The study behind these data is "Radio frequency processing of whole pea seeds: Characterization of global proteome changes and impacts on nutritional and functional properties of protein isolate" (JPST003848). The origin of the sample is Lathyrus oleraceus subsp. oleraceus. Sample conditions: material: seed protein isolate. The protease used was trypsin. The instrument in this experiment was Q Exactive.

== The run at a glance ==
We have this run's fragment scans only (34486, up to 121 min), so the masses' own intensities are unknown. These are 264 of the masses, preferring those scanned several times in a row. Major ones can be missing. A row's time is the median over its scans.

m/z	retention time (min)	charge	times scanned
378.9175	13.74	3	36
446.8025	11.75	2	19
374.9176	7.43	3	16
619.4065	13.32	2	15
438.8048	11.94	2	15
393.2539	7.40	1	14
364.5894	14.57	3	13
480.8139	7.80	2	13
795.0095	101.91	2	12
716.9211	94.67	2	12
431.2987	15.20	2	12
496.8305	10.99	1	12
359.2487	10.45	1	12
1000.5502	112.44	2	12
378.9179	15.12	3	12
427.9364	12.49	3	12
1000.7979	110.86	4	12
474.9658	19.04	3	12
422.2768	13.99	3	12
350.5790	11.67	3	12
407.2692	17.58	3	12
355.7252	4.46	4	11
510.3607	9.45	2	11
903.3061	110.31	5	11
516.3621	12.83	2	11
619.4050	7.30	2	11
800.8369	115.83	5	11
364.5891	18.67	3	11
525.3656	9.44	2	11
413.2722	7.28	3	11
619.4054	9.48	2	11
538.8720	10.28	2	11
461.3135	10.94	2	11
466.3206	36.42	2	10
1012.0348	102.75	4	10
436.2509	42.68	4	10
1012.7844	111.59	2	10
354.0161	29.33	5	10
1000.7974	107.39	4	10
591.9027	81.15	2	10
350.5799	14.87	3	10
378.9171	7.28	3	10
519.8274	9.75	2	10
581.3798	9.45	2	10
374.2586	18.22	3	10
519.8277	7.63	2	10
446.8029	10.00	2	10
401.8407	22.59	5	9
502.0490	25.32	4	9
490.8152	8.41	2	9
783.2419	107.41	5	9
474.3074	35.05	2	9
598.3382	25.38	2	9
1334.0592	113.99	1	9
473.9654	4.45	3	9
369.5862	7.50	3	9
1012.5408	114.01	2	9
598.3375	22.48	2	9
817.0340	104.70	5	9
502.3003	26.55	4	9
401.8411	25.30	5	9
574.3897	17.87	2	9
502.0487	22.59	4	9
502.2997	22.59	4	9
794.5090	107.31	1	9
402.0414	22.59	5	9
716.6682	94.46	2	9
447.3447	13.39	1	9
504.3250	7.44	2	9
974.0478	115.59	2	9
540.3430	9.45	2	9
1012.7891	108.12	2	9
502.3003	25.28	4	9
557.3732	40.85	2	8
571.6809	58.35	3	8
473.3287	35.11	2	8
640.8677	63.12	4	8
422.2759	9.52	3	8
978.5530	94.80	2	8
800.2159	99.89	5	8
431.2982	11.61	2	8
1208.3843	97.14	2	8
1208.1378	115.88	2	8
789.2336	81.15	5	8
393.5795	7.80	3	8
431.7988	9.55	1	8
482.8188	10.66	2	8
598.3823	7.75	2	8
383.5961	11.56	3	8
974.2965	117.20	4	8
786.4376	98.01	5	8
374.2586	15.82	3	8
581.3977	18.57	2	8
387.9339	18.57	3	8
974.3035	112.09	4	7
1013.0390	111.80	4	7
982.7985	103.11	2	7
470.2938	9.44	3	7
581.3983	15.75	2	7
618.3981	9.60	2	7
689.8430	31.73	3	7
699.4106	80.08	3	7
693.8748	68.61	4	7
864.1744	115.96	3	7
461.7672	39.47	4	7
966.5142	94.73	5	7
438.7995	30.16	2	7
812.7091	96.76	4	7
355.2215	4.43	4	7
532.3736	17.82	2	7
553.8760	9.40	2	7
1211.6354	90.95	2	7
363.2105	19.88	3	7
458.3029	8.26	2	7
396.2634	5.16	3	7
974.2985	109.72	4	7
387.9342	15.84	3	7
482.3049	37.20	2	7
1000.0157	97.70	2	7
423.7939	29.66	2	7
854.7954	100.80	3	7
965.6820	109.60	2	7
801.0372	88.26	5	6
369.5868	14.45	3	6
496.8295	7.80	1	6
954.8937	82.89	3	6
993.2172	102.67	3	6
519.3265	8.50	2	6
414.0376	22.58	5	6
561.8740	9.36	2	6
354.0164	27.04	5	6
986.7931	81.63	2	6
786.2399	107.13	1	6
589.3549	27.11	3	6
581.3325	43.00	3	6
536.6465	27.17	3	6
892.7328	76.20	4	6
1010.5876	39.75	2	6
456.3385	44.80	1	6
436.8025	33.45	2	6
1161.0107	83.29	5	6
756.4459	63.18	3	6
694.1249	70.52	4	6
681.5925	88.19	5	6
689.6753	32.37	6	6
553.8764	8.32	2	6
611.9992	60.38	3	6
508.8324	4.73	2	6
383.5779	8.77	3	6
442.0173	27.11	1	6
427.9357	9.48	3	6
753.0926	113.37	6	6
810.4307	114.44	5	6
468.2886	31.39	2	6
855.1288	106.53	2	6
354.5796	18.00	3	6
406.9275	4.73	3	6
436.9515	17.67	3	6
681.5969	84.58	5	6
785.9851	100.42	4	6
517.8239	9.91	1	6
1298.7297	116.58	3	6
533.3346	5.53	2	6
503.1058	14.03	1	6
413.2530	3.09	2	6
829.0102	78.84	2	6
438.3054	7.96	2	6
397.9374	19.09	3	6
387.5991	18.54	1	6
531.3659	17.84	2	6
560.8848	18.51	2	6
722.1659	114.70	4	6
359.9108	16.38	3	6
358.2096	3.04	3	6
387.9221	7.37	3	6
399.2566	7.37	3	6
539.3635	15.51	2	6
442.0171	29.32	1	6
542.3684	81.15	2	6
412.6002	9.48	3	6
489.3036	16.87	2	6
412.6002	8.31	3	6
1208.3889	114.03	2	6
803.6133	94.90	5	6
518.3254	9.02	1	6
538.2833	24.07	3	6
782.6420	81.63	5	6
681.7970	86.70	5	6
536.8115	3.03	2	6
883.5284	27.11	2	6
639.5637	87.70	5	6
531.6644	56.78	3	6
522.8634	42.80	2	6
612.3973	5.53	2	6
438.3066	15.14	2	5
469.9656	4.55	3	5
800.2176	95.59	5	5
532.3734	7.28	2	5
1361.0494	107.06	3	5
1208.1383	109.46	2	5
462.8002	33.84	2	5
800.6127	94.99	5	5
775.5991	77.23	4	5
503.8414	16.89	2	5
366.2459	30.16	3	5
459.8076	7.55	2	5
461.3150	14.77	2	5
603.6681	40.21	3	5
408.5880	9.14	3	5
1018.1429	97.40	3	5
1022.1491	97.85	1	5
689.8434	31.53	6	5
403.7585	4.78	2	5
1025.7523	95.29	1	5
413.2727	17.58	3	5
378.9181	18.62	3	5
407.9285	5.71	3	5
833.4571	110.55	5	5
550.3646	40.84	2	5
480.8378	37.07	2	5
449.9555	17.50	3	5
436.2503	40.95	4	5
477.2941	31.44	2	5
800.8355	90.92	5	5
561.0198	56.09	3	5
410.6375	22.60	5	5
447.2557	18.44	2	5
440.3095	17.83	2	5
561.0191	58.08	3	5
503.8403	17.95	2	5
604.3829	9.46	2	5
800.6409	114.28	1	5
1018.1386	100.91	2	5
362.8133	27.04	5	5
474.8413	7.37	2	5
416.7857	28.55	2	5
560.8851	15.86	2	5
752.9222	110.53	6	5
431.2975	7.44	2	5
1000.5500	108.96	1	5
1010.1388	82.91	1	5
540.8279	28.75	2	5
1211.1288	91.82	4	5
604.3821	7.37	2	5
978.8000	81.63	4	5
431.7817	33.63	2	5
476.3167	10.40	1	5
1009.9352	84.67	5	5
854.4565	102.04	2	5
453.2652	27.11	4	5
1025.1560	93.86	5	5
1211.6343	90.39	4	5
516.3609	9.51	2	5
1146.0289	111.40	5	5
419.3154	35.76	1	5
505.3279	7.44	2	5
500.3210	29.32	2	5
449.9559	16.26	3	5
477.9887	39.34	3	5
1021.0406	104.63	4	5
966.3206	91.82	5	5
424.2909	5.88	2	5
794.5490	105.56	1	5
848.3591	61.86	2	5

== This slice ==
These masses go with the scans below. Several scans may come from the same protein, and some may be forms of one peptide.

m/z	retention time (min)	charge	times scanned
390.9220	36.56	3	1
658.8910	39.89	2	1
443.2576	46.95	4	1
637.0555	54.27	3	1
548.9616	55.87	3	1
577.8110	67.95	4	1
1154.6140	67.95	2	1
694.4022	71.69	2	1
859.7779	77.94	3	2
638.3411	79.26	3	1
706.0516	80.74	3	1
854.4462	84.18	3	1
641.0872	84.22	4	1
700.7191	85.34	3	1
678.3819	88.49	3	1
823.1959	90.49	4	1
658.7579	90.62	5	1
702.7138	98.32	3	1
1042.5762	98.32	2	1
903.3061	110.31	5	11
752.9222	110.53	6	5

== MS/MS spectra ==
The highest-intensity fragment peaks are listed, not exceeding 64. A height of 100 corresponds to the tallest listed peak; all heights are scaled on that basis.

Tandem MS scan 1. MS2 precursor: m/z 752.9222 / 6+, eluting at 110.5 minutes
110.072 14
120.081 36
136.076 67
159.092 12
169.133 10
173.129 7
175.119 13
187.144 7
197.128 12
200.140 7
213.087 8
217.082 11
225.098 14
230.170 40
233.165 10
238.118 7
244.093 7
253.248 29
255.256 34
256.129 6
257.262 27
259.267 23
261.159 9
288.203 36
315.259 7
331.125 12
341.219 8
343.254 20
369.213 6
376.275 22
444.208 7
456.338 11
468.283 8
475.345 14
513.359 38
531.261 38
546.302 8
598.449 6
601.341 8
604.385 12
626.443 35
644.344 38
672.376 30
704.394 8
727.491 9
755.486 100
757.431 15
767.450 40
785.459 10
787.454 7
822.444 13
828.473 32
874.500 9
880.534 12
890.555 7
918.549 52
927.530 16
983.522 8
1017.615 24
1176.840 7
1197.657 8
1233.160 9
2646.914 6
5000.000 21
Sequences that fit:
1. [+229.1629]-LIGLEYVISENLFLTLPDEEK[+229.1629]PLWHSHLYEVK[+229.1629] (prob. 90%)
Labelled peaks: immonium H 110.072; immonium F 120.081; immonium Y 136.076; immonium W 159.092; internal-PD 213.087; internal-SE 217.082; internal-HS 225.098; intact tag 230.170; internal-LF-CO 233.165; internal-EN 244.093; internal-LF 261.159; a1 315.259; internal-SEN 331.125; b1 343.254; y1 376.275; internal-ISEN 444.208; b2 456.338; y2 475.345; b3 513.359; a4 598.449; y3 604.385; b4 626.443; a5 727.491; b5 755.486; y4 767.450; y16+++ 822.444; y5 880.534; a6 890.555; b6 918.549; b7 1017.615; y16++ 1233.160

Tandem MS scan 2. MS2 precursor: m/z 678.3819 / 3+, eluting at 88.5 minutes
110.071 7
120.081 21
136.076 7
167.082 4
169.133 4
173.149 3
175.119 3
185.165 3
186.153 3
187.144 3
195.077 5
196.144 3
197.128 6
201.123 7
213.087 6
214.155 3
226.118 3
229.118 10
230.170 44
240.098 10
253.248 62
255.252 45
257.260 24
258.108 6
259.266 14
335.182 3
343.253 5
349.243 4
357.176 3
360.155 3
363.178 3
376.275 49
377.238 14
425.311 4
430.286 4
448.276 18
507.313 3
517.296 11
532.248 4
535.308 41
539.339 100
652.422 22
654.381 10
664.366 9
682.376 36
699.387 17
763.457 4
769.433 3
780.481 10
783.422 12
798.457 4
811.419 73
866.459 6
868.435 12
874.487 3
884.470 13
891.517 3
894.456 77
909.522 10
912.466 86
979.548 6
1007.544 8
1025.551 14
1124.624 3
Sequences that fit:
1. [+229.1629]-FASFETIVEQIYK[+229.1629] (prob. 99%)
Labelled peaks: immonium F 120.081; immonium Y 136.076; internal-VE-CO 201.123; internal-VE 229.118; intact tag 230.170; internal-EQ-H2O 240.098; internal-EQ 258.108; a1 349.243; internal-VEQ 357.176; y1 376.275; b1 377.238; b2 448.276; a3 507.313; b3-H2O 517.296; b3 535.308; y2 539.339; y3 652.422; a4 654.381; b4-H2O 664.366; b4 682.376; y4-NH3 763.457; y4 780.481; a5 783.422; b5 811.419; a6 884.470; y5-H2O 891.517; b6-H2O 894.456; y5 909.522; b6 912.466; b7-H2O 1007.544; b7 1025.551; b8 1124.624

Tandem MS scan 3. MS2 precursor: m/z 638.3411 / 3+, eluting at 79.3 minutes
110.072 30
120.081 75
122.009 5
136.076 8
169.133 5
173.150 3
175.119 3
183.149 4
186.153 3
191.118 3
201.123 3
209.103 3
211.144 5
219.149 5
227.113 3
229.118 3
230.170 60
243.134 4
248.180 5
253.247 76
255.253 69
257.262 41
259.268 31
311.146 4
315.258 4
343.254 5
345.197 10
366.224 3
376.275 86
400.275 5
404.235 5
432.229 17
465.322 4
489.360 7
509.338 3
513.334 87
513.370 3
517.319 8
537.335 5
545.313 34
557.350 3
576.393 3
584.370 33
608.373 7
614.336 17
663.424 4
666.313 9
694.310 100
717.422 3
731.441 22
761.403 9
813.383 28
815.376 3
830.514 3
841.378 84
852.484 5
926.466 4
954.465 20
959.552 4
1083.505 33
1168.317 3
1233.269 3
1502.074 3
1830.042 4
Sequences that fit:
1. [+229.1629]-DSLC[+45.9877]FIEVFAHK[+229.1629] (prob. 90%)
Labelled peaks: immonium H 110.072; immonium F 120.081; internal-SL 201.123; internal-AH 209.103; internal-EV 229.118; intact tag 230.170; internal-IE 243.134; b1 345.197; y4++ 366.224; y1 376.275; a2 404.235; b2 432.229; y2 513.334; a3 517.319; b3 545.313; y3 584.370; a4 666.313; b4 694.310; y4 731.441; a5 813.383; y5 830.514; b5 841.378; a6 926.466; b6 954.465; y6 959.552; b7 1083.505

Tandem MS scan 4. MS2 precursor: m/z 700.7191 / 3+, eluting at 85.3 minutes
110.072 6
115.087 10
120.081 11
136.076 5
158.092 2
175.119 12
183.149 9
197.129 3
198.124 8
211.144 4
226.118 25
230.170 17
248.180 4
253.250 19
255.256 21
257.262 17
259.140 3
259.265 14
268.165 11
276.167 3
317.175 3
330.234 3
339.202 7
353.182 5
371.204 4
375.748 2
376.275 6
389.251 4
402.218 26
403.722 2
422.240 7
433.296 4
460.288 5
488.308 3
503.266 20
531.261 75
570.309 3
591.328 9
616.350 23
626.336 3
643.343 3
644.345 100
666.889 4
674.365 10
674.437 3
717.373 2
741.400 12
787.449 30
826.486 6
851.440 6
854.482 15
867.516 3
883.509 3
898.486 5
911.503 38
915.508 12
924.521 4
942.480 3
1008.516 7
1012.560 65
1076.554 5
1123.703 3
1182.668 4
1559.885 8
Sequences that fit:
1. [+229.1629]-GDELPLGIPQLM[+15.9949]MALTR (prob. 95%)
Labelled peaks: y1-NH3 158.092; y1 175.119; internal-LP-CO 183.149; internal-PQ-CO 198.124; internal-LP 211.144; internal-PQ 226.118; intact tag 230.170; y2-NH3 259.140; internal-PLG 268.165; y2 276.167; internal-IPQ 339.202; y3 389.251; b2 402.218; y4 460.288; a3 503.266; b3 531.261; y5 591.328; a4 616.350; b4-H2O 626.336; b4 644.345; y6-CH4SO 674.365; b5 741.400; y7-CH4SO 787.449; a6 826.486; y7 851.440; b6 854.482; a7 883.509; b7 911.503; y8-CH4SO 915.508; y9-CH4SO 1012.560; y9 1076.554; y11-CH4SO 1182.668

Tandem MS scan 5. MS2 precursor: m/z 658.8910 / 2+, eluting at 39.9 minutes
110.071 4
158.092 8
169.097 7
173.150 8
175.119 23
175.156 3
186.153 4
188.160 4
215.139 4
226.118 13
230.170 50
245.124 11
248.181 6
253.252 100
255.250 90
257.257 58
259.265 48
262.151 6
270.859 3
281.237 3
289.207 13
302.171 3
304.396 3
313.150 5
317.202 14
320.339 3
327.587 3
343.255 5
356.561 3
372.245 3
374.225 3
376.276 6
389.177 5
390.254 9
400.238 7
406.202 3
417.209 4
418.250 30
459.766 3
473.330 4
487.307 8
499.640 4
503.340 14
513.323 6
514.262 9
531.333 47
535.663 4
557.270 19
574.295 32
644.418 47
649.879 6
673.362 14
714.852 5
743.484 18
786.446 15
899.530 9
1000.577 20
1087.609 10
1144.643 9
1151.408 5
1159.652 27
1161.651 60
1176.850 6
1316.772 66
Sequences that fit:
1. [+229.1629]-STIIVPAGSSR (prob. 99%)
Labelled peaks: y1-NH3 158.092; y1 175.119; internal-PAG 226.118; intact tag 230.170; y2-NH3 245.124; y2 262.151; a1 289.207; internal-PAGS 313.150; b1 317.202; y4-NH3 389.177; a2 390.254; b2-H2O 400.238; y4 406.202; b2 418.250; a3 503.340; b3-H2O 513.323; b3 531.333; y6-NH3 557.270; y6 574.295; b4 644.418; prec-H2O++ 649.879; y7 673.362; b5 743.484; y8 786.446; y9 899.530; y10 1000.577; prec 1316.772

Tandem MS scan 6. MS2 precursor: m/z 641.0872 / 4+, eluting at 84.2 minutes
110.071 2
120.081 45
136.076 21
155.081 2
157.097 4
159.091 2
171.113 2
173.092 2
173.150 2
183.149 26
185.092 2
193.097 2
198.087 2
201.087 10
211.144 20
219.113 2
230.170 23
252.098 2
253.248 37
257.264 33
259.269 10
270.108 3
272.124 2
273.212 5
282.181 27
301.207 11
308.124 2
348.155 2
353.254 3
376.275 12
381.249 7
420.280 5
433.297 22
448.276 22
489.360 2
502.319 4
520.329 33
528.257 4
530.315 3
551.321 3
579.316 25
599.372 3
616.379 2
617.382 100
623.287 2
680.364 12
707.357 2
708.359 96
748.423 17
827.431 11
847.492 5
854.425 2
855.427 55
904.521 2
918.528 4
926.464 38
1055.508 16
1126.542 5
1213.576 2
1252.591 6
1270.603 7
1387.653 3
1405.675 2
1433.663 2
Sequences that fit:
1. [+229.1629]-AFMEFAEASGYPIAVMPSGK[+229.1629] (prob. 99%)
Labelled peaks: immonium F 120.081; immonium Y 136.076; internal-PS-CO 157.097; internal-AV 171.113; internal-AE-CO 173.092; internal-PI-CO 183.149; internal-PS 185.092; internal-AE 201.087; internal-PI 211.144; internal-FA 219.113; intact tag 230.170; internal-AEA 272.124; a1 273.212; internal-PIA 282.181; b1 301.207; internal-SGY 308.124; internal-EFA 348.155; y1 376.275; internal-PIAV 381.249; a2 420.280; y2 433.297; b2 448.276; y3-H2O 502.319; y3 520.329; a3 551.321; b3 579.316; y4-H2O 599.372; y4 617.382; a4 680.364; b4 708.359; y5 748.423; a5 827.431; y6 847.492; b5 855.427; y7 918.528; b6 926.464; b7 1055.508; b8 1126.542; b9 1213.576; b10-H2O 1252.591; b10 1270.603; b11 1433.663

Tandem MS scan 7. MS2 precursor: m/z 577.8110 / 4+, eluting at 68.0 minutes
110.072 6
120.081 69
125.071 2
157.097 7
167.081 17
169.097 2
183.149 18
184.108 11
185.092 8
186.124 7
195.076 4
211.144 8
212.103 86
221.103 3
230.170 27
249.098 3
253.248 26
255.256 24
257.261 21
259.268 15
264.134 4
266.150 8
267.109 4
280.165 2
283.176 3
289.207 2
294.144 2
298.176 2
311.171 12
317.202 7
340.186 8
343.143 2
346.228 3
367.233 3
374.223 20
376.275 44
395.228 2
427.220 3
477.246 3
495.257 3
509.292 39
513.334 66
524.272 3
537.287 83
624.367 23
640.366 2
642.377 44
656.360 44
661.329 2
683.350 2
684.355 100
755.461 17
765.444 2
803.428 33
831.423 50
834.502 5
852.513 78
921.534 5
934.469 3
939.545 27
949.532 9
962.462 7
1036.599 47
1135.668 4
Sequences that fit:
1. [+229.1629]-SGYFFMPNVPSPIEHK[+229.1629] (prob. 99%)
Labelled peaks: immonium H 110.072; immonium F 120.081; internal-PS-CO 157.097; internal-PS-H2O 167.081; internal-PI-CO 183.149; internal-PN-CO 184.108; internal-PS 185.092; internal-PI 211.144; internal-PN 212.103; intact tag 230.170; internal-EH-H2O 249.098; internal-EH 267.109; internal-SPI-H2O 280.165; a1 289.207; internal-SPI 298.176; internal-PNV 311.171; b1 317.202; internal-PIE 340.186; internal-MPN 343.143; a2 346.228; b2 374.223; y1 376.275; internal-PSPI 395.228; internal-SPIE 427.220; internal-PIEH 477.246; internal-PNVPS 495.257; a3 509.292; y2 513.334; internal-PSPIE 524.272; b3 537.287; y3-H2O 624.367; y3 642.377; a4 656.360; internal-PSPIEH 661.329; b4 684.355; y4 755.461; a5 803.428; b5 831.423; y5-H2O 834.502; y5 852.513; y6-H2O 921.534; a6 934.469; y6 939.545; b6 962.462; y7 1036.599; y8 1135.668

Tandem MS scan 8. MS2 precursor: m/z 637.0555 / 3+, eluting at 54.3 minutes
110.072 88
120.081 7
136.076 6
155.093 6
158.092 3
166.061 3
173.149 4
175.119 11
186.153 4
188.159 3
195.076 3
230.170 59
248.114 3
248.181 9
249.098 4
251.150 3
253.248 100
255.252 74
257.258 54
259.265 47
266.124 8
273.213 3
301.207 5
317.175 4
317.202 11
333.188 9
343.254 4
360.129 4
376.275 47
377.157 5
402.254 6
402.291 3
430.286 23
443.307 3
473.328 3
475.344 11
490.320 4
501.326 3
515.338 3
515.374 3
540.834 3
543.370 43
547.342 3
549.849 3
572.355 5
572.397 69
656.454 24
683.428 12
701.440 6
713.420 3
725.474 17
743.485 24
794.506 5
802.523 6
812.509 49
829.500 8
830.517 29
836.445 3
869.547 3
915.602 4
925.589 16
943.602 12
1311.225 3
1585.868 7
Sequences that fit:
1. [+229.1629]-SLLLSSLHQEPVK[+229.1629] (prob. 99%)
Labelled peaks: immonium H 110.072; intact tag 230.170; internal-LH 251.150; internal-HQ 266.124; b1 317.202; y1 376.275; a2 402.291; b2 430.286; y2 475.344; a3 515.374; b8++ 540.834; b3 543.370; y3 572.397; b4 656.454; y4-H2O 683.428; y4 701.440; b5-H2O 725.474; b5 743.485; a6 802.523; b6-H2O 812.509; y5 829.500; b6 830.517; a7 915.602; b7-H2O 925.589; b7 943.602

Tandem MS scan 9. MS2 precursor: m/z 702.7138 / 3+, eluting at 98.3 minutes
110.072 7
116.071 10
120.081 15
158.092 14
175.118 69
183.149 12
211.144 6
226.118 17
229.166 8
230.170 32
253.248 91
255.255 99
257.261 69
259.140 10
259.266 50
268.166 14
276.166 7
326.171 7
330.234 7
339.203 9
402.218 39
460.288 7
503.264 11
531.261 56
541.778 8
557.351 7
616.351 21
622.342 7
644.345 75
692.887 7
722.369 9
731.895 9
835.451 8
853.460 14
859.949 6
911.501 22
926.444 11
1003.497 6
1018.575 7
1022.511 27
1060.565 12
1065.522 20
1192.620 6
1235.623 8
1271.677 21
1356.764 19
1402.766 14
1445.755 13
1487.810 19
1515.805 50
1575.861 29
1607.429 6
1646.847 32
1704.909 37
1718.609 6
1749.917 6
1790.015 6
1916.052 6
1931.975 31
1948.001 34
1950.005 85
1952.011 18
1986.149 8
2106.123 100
Sequences that fit: unidentified

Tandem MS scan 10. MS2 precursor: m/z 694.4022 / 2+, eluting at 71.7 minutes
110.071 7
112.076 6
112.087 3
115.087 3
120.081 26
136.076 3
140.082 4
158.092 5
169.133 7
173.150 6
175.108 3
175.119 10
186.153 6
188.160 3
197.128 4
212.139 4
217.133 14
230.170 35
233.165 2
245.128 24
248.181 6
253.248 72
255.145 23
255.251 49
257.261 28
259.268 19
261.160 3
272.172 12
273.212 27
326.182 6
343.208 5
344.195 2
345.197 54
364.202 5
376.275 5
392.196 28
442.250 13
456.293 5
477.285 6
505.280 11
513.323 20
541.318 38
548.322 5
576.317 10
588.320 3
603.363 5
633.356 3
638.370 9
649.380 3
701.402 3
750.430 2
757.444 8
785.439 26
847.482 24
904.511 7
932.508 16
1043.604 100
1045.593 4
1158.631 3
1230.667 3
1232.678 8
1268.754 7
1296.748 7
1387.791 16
Sequences that fit:
1. [+229.1629]-DPVPFFLAPR (prob. 99%)
Labelled peaks: immonium R-NH3 112.087; immonium F 120.081; y1-NH3 158.092; internal-PV-CO 169.133; y1 175.119; internal-PV 197.128; internal-PF-CO 217.133; intact tag 230.170; internal-FL-CO 233.165; internal-PF 245.128; y2-NH3 255.145; internal-FL 261.160; y2 272.172; y3-NH3 326.182; y3 343.208; internal-VPF 344.195; b1 345.197; internal-PFF 392.196; b2 442.250; y4 456.293; internal-PFFL 505.280; a3 513.323; b3 541.318; internal-PFFLA 576.317; internal-PVPFF 588.320; y5 603.363; b4 638.370; internal-PVPFFL 701.402; y6 750.430; a5 757.444; b5 785.439; y7 847.482; a6 904.511; b6 932.508; y9 1043.604; b7 1045.593; prec 1387.791

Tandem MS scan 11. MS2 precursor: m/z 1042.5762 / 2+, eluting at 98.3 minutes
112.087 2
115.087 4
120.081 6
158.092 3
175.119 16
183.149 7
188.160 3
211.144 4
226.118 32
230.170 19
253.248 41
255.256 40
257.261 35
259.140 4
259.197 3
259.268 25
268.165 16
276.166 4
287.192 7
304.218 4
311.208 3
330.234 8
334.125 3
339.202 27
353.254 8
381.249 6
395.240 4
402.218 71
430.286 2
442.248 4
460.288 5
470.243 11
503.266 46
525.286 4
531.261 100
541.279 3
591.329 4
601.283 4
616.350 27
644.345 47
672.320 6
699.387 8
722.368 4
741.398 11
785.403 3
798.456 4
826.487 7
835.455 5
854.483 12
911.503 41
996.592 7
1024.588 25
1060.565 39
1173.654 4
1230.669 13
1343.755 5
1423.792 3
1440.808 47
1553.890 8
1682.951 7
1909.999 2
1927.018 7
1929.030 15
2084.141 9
Against scan 4, this peptide measures about 16.00 Da lighter. Recurring here: that scan's b4, b5, b6, b7, y1, y2, y4 and y5. Shifted by that mass: that scan's y7 to 835.455, y9 to 1060.565.
Sequences that fit:
1. [+229.1629]-GDELPLGIPQLMMALTR (prob. 99%)
Labelled peaks: immonium R-NH3 112.087; y1-NH3 158.092; y1 175.119; internal-LP-CO 183.149; internal-LP 211.144; internal-PQ 226.118; intact tag 230.170; y2-NH3 259.140; a1 259.197; internal-PLG 268.165; y2 276.166; b1 287.192; internal-MMA 334.125; internal-IPQ 339.202; internal-LPLG 381.249; b2 402.218; y4 460.288; internal-PQLM 470.243; a3 503.266; b3 531.261; y5 591.329; internal-PQLMM 601.283; a4 616.350; b4 644.345; internal-PQLMMA 672.320; y6 722.368; b5 741.398; a6 826.487; y7 835.455; b6 854.483; b7 911.503; a8 996.592; b8 1024.588; y9 1060.565; y10 1173.654; y11 1230.669; y12 1343.755; y13-NH3 1423.792; y13 1440.808; y14 1553.890; prec 2084.141

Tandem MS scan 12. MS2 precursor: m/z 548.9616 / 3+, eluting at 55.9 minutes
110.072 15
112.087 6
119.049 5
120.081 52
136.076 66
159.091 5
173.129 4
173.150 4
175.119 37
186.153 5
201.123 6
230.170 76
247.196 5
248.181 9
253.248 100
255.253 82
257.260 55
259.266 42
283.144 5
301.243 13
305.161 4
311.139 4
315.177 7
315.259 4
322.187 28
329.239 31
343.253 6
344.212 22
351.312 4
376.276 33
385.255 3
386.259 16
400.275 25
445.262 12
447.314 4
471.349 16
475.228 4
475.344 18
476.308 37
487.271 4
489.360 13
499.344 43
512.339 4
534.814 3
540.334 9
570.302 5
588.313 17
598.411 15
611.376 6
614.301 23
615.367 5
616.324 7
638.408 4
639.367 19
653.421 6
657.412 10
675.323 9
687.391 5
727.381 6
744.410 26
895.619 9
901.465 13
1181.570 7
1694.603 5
Sequences that fit:
1. [+229.1629]-VFYFDIGENRR (prob. 80%)
Labelled peaks: immonium R-NH3 112.087; immonium F 120.081; immonium Y 136.076; y1 175.119; intact tag 230.170; a1 301.243; b1 329.239; y3 445.262; b2 476.308; a3 611.376; y5-NH3 614.301; b3 639.367; y6-NH3 727.381; y6 744.410; b5 901.465

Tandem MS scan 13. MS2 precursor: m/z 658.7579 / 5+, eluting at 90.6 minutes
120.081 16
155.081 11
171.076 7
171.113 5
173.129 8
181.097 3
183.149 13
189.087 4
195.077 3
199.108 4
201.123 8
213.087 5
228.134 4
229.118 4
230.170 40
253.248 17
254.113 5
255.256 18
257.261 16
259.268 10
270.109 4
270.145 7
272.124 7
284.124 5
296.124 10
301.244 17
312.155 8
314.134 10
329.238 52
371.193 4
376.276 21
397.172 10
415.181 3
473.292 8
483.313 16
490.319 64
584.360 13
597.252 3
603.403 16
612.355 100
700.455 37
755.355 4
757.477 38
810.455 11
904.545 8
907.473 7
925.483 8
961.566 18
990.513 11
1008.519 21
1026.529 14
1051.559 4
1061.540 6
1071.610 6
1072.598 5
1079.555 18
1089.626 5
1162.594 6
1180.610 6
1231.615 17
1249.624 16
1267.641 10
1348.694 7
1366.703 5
Sequences that fit:
1. [+229.1629]-VPGEPTDTATSVVETVTSTVQGFGPINK[+229.1629] (prob. 99%)
Labelled peaks: immonium F 120.081; internal-PG 155.081; internal-TS-H2O 171.076; internal-PT-CO 171.113; internal-TV-CO 173.129; internal-PT-H2O 181.097; internal-TS 189.087; internal-PT 199.108; internal-TV 201.123; internal-VQ 228.134; internal-VE 229.118; intact tag 230.170; internal-PGE 284.124; internal-PTD-H2O 296.124; a1 301.244; internal-PTD 314.134; b1 329.238; y1 376.276; internal-PTDT 415.181; y2-NH3 473.292; b3 483.313; y2 490.319; a4 584.360; internal-PGEPTD 597.252; y3 603.403; b4 612.355; y4 700.455; y5 757.477; b6 810.455; y6 904.545; b7-H2O 907.473; b7 925.483; y7 961.566; b8-H2O 1008.519; b8 1026.529; y8-NH3 1072.598; b9-H2O 1079.555; y8 1089.626; b10-H2O 1180.610; b11-H2O 1267.641; b12-H2O 1366.703

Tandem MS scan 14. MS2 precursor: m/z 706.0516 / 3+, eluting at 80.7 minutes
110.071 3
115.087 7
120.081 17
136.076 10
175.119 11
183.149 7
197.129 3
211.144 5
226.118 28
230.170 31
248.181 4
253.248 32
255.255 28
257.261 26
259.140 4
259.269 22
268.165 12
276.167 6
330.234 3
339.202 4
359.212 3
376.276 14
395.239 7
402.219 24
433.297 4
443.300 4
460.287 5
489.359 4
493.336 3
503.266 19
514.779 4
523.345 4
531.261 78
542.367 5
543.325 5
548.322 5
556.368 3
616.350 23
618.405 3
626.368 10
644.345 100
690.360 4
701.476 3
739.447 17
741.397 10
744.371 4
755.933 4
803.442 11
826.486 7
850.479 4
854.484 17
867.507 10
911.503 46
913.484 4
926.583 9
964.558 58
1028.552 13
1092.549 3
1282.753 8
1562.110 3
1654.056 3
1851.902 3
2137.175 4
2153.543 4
Relative to scan 4, the neutral mass is about 16.00 Da heavier. Shared peaks include that scan's b3, b4, b5, b6, b7, y1, y2 and y4. Moved by the same mass: scan 4's y9 to 1092.549.
Sequences that fit:
1. [+229.1629]-GDELPLGIPQLM[+15.9949]M[+15.9949]ALTR (prob. 99%)
Labelled peaks: y1 175.119; intact tag 230.170; y2-NH3 259.140; internal-PLG 268.165; y2 276.167; internal-IPQ 339.202; b2 402.219; y4 460.287; a3 503.266; b3 531.261; y5-CH4SO 543.325; a4 616.350; b4 644.345; y6-CH4SO 690.360; b5 741.397; y7-CH4SO 803.442; a6 826.486; b6 854.484; b7 911.503; y9-CH4SO 1028.552; y9 1092.549

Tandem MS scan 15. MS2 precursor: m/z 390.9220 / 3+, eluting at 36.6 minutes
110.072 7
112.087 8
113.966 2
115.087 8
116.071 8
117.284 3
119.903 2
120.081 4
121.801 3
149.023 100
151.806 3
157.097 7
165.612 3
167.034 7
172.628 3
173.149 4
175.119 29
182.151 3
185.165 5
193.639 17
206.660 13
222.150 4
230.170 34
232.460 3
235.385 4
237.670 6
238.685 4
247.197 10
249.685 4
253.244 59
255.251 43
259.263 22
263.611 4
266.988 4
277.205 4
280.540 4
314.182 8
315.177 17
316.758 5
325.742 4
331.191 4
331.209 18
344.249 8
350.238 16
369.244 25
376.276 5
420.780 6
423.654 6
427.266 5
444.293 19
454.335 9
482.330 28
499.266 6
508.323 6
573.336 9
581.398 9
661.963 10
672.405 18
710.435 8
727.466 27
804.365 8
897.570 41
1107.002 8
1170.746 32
Sequences that fit:
1. [+229.1629]-RLVEIGVR (prob. 99%)
Labelled peaks: immonium R-NH3 112.087; y1 175.119; b1++ 193.639; intact tag 230.170; y3-NH3 314.182; y3 331.209; b5++ 420.780; y4-NH3 427.266; y4 444.293; b2-NH3 482.330; y5 573.336; b3-NH3 581.398; y6 672.405; b4-NH3 710.435; b4 727.466; b6 897.570; prec 1170.746

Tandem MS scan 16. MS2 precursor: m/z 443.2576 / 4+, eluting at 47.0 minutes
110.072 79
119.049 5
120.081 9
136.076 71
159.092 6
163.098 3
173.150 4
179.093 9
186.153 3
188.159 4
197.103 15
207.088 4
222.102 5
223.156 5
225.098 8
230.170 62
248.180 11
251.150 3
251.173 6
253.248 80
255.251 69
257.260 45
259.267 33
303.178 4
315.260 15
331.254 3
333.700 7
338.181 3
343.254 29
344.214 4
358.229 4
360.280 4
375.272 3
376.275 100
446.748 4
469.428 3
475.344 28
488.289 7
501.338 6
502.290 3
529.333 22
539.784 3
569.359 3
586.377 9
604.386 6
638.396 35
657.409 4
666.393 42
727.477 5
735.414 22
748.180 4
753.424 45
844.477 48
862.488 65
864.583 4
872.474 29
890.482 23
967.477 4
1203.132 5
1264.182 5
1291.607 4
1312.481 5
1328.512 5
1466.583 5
Against scan 1, the neutral mass is about 2742.49 Da lighter. Shared peaks include scan 1's b1, y1, y2 and y3.
Sequences that fit:
1. [+229.1629]-LWHSHLYEVK[+229.1629] (prob. 99%)
Labelled peaks: immonium H 110.072; immonium Y 136.076; immonium W 159.092; internal-HS-CO 197.103; internal-HS-H2O 207.088; internal-HL-CO 223.156; internal-HS 225.098; intact tag 230.170; internal-HL 251.150; a1 315.260; b3++ 333.700; internal-SHL 338.181; b1 343.254; y1 376.275; y2 475.344; a2 501.338; b6++ 502.290; b2 529.333; y3-H2O 586.377; y3 604.386; a3 638.396; b3 666.393; b4-H2O 735.414; b4 753.424; a5 862.488; b5-H2O 872.474; b5 890.482

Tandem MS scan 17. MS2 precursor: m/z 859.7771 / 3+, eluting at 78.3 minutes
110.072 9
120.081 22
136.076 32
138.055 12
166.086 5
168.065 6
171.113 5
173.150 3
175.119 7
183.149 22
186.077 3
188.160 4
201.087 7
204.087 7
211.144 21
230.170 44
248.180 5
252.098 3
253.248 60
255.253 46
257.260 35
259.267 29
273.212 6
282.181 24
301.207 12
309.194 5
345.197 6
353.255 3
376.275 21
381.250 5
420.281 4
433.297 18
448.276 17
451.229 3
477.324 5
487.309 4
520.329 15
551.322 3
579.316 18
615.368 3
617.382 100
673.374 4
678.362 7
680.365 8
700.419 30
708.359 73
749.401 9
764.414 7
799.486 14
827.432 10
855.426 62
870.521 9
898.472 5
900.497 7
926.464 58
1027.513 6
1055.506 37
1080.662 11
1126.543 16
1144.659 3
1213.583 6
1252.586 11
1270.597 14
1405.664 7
Relative to scan 6, the neutral mass is about 15.99 Da heavier. Shared peaks include scan 6's b7, b8, b9, b10, y1, y2, y3 and y4. Moved by the same mass: that scan's y5 to 764.414.
Sequences that fit:
1. [+229.1629]-AFMEFAEASGYPIAVM[+15.9949]PSGK[+229.1629] (prob. 99%)
Labelled peaks: immonium F 120.081; immonium Y 136.076; internal-AV 171.113; internal-PI-CO 183.149; internal-AE 201.087; internal-PI 211.144; intact tag 230.170; a1 273.212; internal-PIA 282.181; b1 301.207; y4++ 309.194; y1 376.275; internal-PIAV 381.250; a2 420.281; y2 433.297; b2 448.276; y3 520.329; a3 551.322; b3 579.316; y4 617.382; a4 680.365; y5-CH4SO 700.419; b4 708.359; y5 764.414; y6-CH4SO 799.486; a5 827.432; b5 855.426; y7-CH4SO 870.521; a6 898.472; b6 926.464; a7 1027.513; b7 1055.506; y9-CH4SO 1080.662; b8 1126.543; y9 1144.659; b9 1213.583; b10-H2O 1252.586; b10 1270.597

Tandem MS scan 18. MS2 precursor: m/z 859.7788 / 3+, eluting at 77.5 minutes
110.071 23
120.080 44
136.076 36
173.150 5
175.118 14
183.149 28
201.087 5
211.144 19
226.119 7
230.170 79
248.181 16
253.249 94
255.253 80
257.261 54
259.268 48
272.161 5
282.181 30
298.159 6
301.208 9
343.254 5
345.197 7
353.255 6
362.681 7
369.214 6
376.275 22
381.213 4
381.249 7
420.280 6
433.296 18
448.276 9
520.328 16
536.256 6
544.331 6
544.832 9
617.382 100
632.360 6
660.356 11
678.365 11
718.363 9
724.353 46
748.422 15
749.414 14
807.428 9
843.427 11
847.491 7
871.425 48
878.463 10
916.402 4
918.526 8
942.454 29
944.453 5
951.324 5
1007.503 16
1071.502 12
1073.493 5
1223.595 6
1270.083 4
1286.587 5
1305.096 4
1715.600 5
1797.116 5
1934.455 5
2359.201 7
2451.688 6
The same precursor as scan 17. A modification may sit on another residue here, which would move the fragments between the two sites. Recurring here: scan 17's b1, b2, y1, y2, y3 and y4.
Sequences that fit:
1. [+229.1629]-AFM[+15.9949]EFAEASGYPIAVMPSGK[+229.1629] (prob. 99%)
Labelled peaks: immonium F 120.080; immonium Y 136.076; intact tag 230.170; internal-PIA 282.181; b1 301.208; y1 376.275; internal-PIAV 381.249; a2 420.280; y2 433.296; b2 448.276; y3 520.328; y4 617.382; b4-CH4SO 660.356; b4 724.353; y5 748.422; b5-CH4SO 807.428; a5 843.427; y6 847.491; b5 871.425; b6-CH4SO 878.463; y7 918.526; b6 942.454; b7-CH4SO 1007.503; b7 1071.502; b10 1286.587

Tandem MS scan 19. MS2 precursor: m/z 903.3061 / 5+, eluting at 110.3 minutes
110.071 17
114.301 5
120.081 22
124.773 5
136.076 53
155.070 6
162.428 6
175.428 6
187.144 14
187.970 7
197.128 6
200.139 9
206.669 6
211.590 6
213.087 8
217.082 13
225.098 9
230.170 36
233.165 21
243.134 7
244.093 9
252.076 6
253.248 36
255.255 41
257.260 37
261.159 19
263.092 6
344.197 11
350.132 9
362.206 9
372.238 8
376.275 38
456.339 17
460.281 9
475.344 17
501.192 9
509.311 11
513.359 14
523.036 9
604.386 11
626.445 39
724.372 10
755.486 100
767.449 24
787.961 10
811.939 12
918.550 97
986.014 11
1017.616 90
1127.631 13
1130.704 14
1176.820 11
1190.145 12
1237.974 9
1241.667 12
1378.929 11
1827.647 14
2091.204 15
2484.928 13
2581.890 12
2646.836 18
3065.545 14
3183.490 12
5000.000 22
The same neutral mass as scan 1, in a different charge state and at about the same time. Shared peaks include that scan's b4, b5, b6, b7, y1, y2, y3 and y4.
Sequences that fit:
1. [+229.1629]-LIGLEYVISENLFLTLPDEEK[+229.1629]PLWHSHLYEVK[+229.1629] (prob. 90%)
Labelled peaks: immonium H 110.071; immonium F 120.081; immonium Y 136.076; internal-PD 213.087; internal-SE 217.082; internal-HS 225.098; intact tag 230.170; internal-LF-CO 233.165; internal-LE 243.134; internal-EN 244.093; internal-LF 261.159; internal-FLT-H2O 344.197; internal-FLT 362.206; y1 376.275; b2 456.339; y2 475.344; b3 513.359; y3 604.386; b4 626.445; b5 755.486; y4 767.449; b6 918.550; b7 1017.616; b8 1130.704

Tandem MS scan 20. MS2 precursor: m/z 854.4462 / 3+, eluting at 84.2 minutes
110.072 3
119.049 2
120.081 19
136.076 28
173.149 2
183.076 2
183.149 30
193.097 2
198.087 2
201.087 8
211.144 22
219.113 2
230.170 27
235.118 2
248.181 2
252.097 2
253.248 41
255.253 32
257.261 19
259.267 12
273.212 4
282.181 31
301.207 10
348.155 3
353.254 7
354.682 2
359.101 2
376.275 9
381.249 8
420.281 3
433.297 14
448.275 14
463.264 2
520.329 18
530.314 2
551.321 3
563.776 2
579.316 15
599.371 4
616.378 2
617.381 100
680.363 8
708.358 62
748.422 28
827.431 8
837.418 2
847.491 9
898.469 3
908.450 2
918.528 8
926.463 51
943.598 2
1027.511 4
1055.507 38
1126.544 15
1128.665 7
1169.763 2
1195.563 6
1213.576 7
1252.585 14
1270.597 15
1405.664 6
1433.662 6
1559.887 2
Same neutral mass as scan 6, in a different charge state and at about the same time. The peaks in common include that scan's b11, y1, y2, y3, y4, y5, y6 and y7.
Sequences that fit:
1. [+229.1629]-AFMEFAEASGYPIAVMPSGK[+229.1629] (prob. 99%)
Labelled peaks: immonium F 120.081; immonium Y 136.076; internal-AE-H2O 183.076; internal-PI-CO 183.149; internal-AE 201.087; internal-PI 211.144; internal-FA 219.113; intact tag 230.170; a1 273.212; internal-PIA 282.181; b1 301.207; internal-EFA 348.155; y1 376.275; internal-PIAV 381.249; a2 420.281; y2 433.297; b2 448.275; y3 520.329; a3 551.321; b3 579.316; y4-H2O 599.371; y4 617.381; a4 680.363; b4 708.358; y5 748.422; b5-H2O 837.418; y6 847.491; a6 898.469; b6-H2O 908.450; y7 918.528; b6 926.463; a7 1027.511; b7 1055.507; b8 1126.544; y9 1128.665; b9-H2O 1195.563; b9 1213.576; b10-H2O 1252.585; b10 1270.597; a11 1405.664; b11 1433.662

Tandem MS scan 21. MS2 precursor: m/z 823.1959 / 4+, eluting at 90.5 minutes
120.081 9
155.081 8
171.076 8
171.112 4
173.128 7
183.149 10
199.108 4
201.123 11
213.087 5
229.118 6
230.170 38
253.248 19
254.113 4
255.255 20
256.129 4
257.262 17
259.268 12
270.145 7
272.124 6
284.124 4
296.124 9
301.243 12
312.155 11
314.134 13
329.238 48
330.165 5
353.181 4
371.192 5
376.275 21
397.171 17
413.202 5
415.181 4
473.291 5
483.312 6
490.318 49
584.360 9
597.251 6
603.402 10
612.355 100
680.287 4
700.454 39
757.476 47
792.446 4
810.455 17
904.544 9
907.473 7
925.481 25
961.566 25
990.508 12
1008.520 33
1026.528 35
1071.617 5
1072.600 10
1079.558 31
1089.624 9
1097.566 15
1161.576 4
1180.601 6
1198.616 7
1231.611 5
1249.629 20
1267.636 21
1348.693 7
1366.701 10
The same neutral mass as scan 13, in a different charge state and at about the same time. Recurring here: that scan's y1, y2, y3, y4, y5, y6, y7 and y8.
Sequences that fit:
1. [+229.1629]-VPGEPTDTATSVVETVTSTVQGFGPINK[+229.1629] (prob. 99%)
Labelled peaks: immonium F 120.081; internal-PG 155.081; internal-PT-CO 171.112; internal-TV-CO 173.128; internal-PT 199.108; internal-TV 201.123; internal-VE 229.118; intact tag 230.170; internal-PGE 284.124; internal-PTD-H2O 296.124; a1 301.243; internal-VET-H2O 312.155; internal-PTD 314.134; b1 329.238; internal-VET 330.165; y1 376.275; internal-PTDT 415.181; y2-NH3 473.291; b3 483.312; y2 490.318; a4 584.360; internal-PGEPTD 597.251; y3 603.402; b4 612.355; y4 700.454; y5 757.476; b6-H2O 792.446; b6 810.455; y6 904.544; b7-H2O 907.473; b7 925.481; y7 961.566; b8-H2O 1008.520; b8 1026.528; y8-NH3 1072.600; b9-H2O 1079.558; y8 1089.624; b9 1097.566; b10-H2O 1180.601; b10 1198.616; b11-H2O 1267.636; b12-H2O 1366.701

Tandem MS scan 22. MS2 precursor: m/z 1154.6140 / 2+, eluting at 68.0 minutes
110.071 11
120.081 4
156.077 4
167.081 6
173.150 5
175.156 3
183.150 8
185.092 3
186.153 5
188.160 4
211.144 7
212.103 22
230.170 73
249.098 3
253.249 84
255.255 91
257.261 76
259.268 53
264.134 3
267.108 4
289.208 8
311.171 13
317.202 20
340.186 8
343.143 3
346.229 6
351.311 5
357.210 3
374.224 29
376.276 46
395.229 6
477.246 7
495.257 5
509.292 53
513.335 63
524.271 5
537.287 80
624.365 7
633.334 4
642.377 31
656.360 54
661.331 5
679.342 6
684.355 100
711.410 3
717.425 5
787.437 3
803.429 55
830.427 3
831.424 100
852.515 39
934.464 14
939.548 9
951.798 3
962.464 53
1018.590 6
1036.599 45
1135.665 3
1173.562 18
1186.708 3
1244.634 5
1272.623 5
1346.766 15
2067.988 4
Same neutral mass as scan 7, in a different charge state and at about the same time. Shared peaks include scan 7's b6, y1, y2, y3, y5, y6, y7 and y8.
Sequences that fit:
1. [+229.1629]-SGYFFMPNVPSPIEHK[+229.1629] (prob. 99%)
Labelled peaks: immonium H 110.071; immonium F 120.081; internal-PS-H2O 167.081; internal-PI-CO 183.150; internal-PS 185.092; internal-PI 211.144; internal-PN 212.103; intact tag 230.170; internal-EH-H2O 249.098; internal-EH 267.108; a1 289.208; internal-PNV 311.171; b1 317.202; internal-PIE 340.186; internal-MPN 343.143; a2 346.229; b2 374.224; y1 376.276; internal-PSPI 395.229; internal-PIEH 477.246; internal-PNVPS 495.257; a3 509.292; y2 513.335; internal-PSPIE 524.271; b3 537.287; y3-H2O 624.365; y3 642.377; a4 656.360; internal-PSPIEH 661.331; b4 684.355; a5 803.429; b5 831.424; y5 852.515; a6 934.464; y6 939.548; b6 962.464; y7-H2O 1018.590; y7 1036.599; y8 1135.665; b8 1173.562; a9 1244.634; b9 1272.623; y10 1346.766

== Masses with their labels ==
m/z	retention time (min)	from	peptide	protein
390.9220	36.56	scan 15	[+229.1629]-RLVEIGVR	PDC1
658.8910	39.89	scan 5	[+229.1629]-STIIVPAGSSR	Adenylosuccinate synthetase 1 (A0A9D4ZXC8)
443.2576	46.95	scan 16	[+229.1629]-LWHSHLYEVK[+229.1629]	Oil body-associated protein 1A (A0A9D4WRN6)
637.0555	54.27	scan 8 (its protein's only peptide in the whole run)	[+229.1629]-SLLLSSLHQEPVK[+229.1629]	TOG domain-containing protein (A0A9D4XZF7) (rests on one peptide)
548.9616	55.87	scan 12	[+229.1629]-VFYFDIGENRR (uncertain)	Adenylosuccinate synthetase 1 (A0A9D4ZXC8), if the peptide is right
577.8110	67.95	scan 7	[+229.1629]-SGYFFMPNVPSPIEHK[+229.1629]	Oil body-associated protein 1A (A0A9D4WRN6)
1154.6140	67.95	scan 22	[+229.1629]-SGYFFMPNVPSPIEHK[+229.1629]	Oil body-associated protein 1A (A0A9D4WRN6)
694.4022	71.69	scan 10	[+229.1629]-DPVPFFLAPR	PDC1
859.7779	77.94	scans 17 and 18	[+229.1629]-AFMEFAEASGYPIAVM[+15.9949]PSGK[+229.1629]	PDC1
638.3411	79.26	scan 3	[+229.1629]-DSLC[+45.9877]FIEVFAHK[+229.1629]	PDC1
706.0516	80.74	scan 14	[+229.1629]-GDELPLGIPQLM[+15.9949]M[+15.9949]ALTR	Oil body-associated protein 1A (A0A9D4WRN6)
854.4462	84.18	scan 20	[+229.1629]-AFMEFAEASGYPIAVMPSGK[+229.1629]	PDC1
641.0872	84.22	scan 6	[+229.1629]-AFMEFAEASGYPIAVMPSGK[+229.1629]	PDC1
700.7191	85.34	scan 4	[+229.1629]-GDELPLGIPQLM[+15.9949]MALTR	Oil body-associated protein 1A (A0A9D4WRN6)
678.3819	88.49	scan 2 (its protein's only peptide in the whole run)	[+229.1629]-FASFETIVEQIYK[+229.1629]	Mitochondrial phosphate carrier protein 3 (A0A9D5AZK3) (rests on one peptide)
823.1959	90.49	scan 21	[+229.1629]-VPGEPTDTATSVVETVTSTVQGFGPINK[+229.1629]	Oil body-associated protein 1A (A0A9D4WRN6)
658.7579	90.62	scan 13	[+229.1629]-VPGEPTDTATSVVETVTSTVQGFGPINK[+229.1629]	Oil body-associated protein 1A (A0A9D4WRN6)
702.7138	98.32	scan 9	no label	-
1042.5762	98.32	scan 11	[+229.1629]-GDELPLGIPQLMMALTR	Oil body-associated protein 1A (A0A9D4WRN6)
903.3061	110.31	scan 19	[+229.1629]-LIGLEYVISENLFLTLPDEEK[+229.1629]PLWHSHLYEVK[+229.1629]	Oil body-associated protein 1A (A0A9D4WRN6)
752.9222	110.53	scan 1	[+229.1629]-LIGLEYVISENLFLTLPDEEK[+229.1629]PLWHSHLYEVK[+229.1629]	Oil body-associated protein 1A (A0A9D4WRN6)

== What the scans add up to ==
- Scans 1, 4, 7, 11, 13, 14, 16, 19, 21 and 22: 5 peptides of Oil body-associated protein 1A (KIW84_052913, A0A9D4WRN6). These scans cover residues 10-37, 84-131 and 152-168 of its 239 residues.
- Scans 3, 6, 10, 15, 17, 18 and 20: 4 peptides of Pyruvate decarboxylase 1 (PDC1, P51850). These scans cover residues 40-47, 209-218, 258-277 and 557-568 of its 593 residues.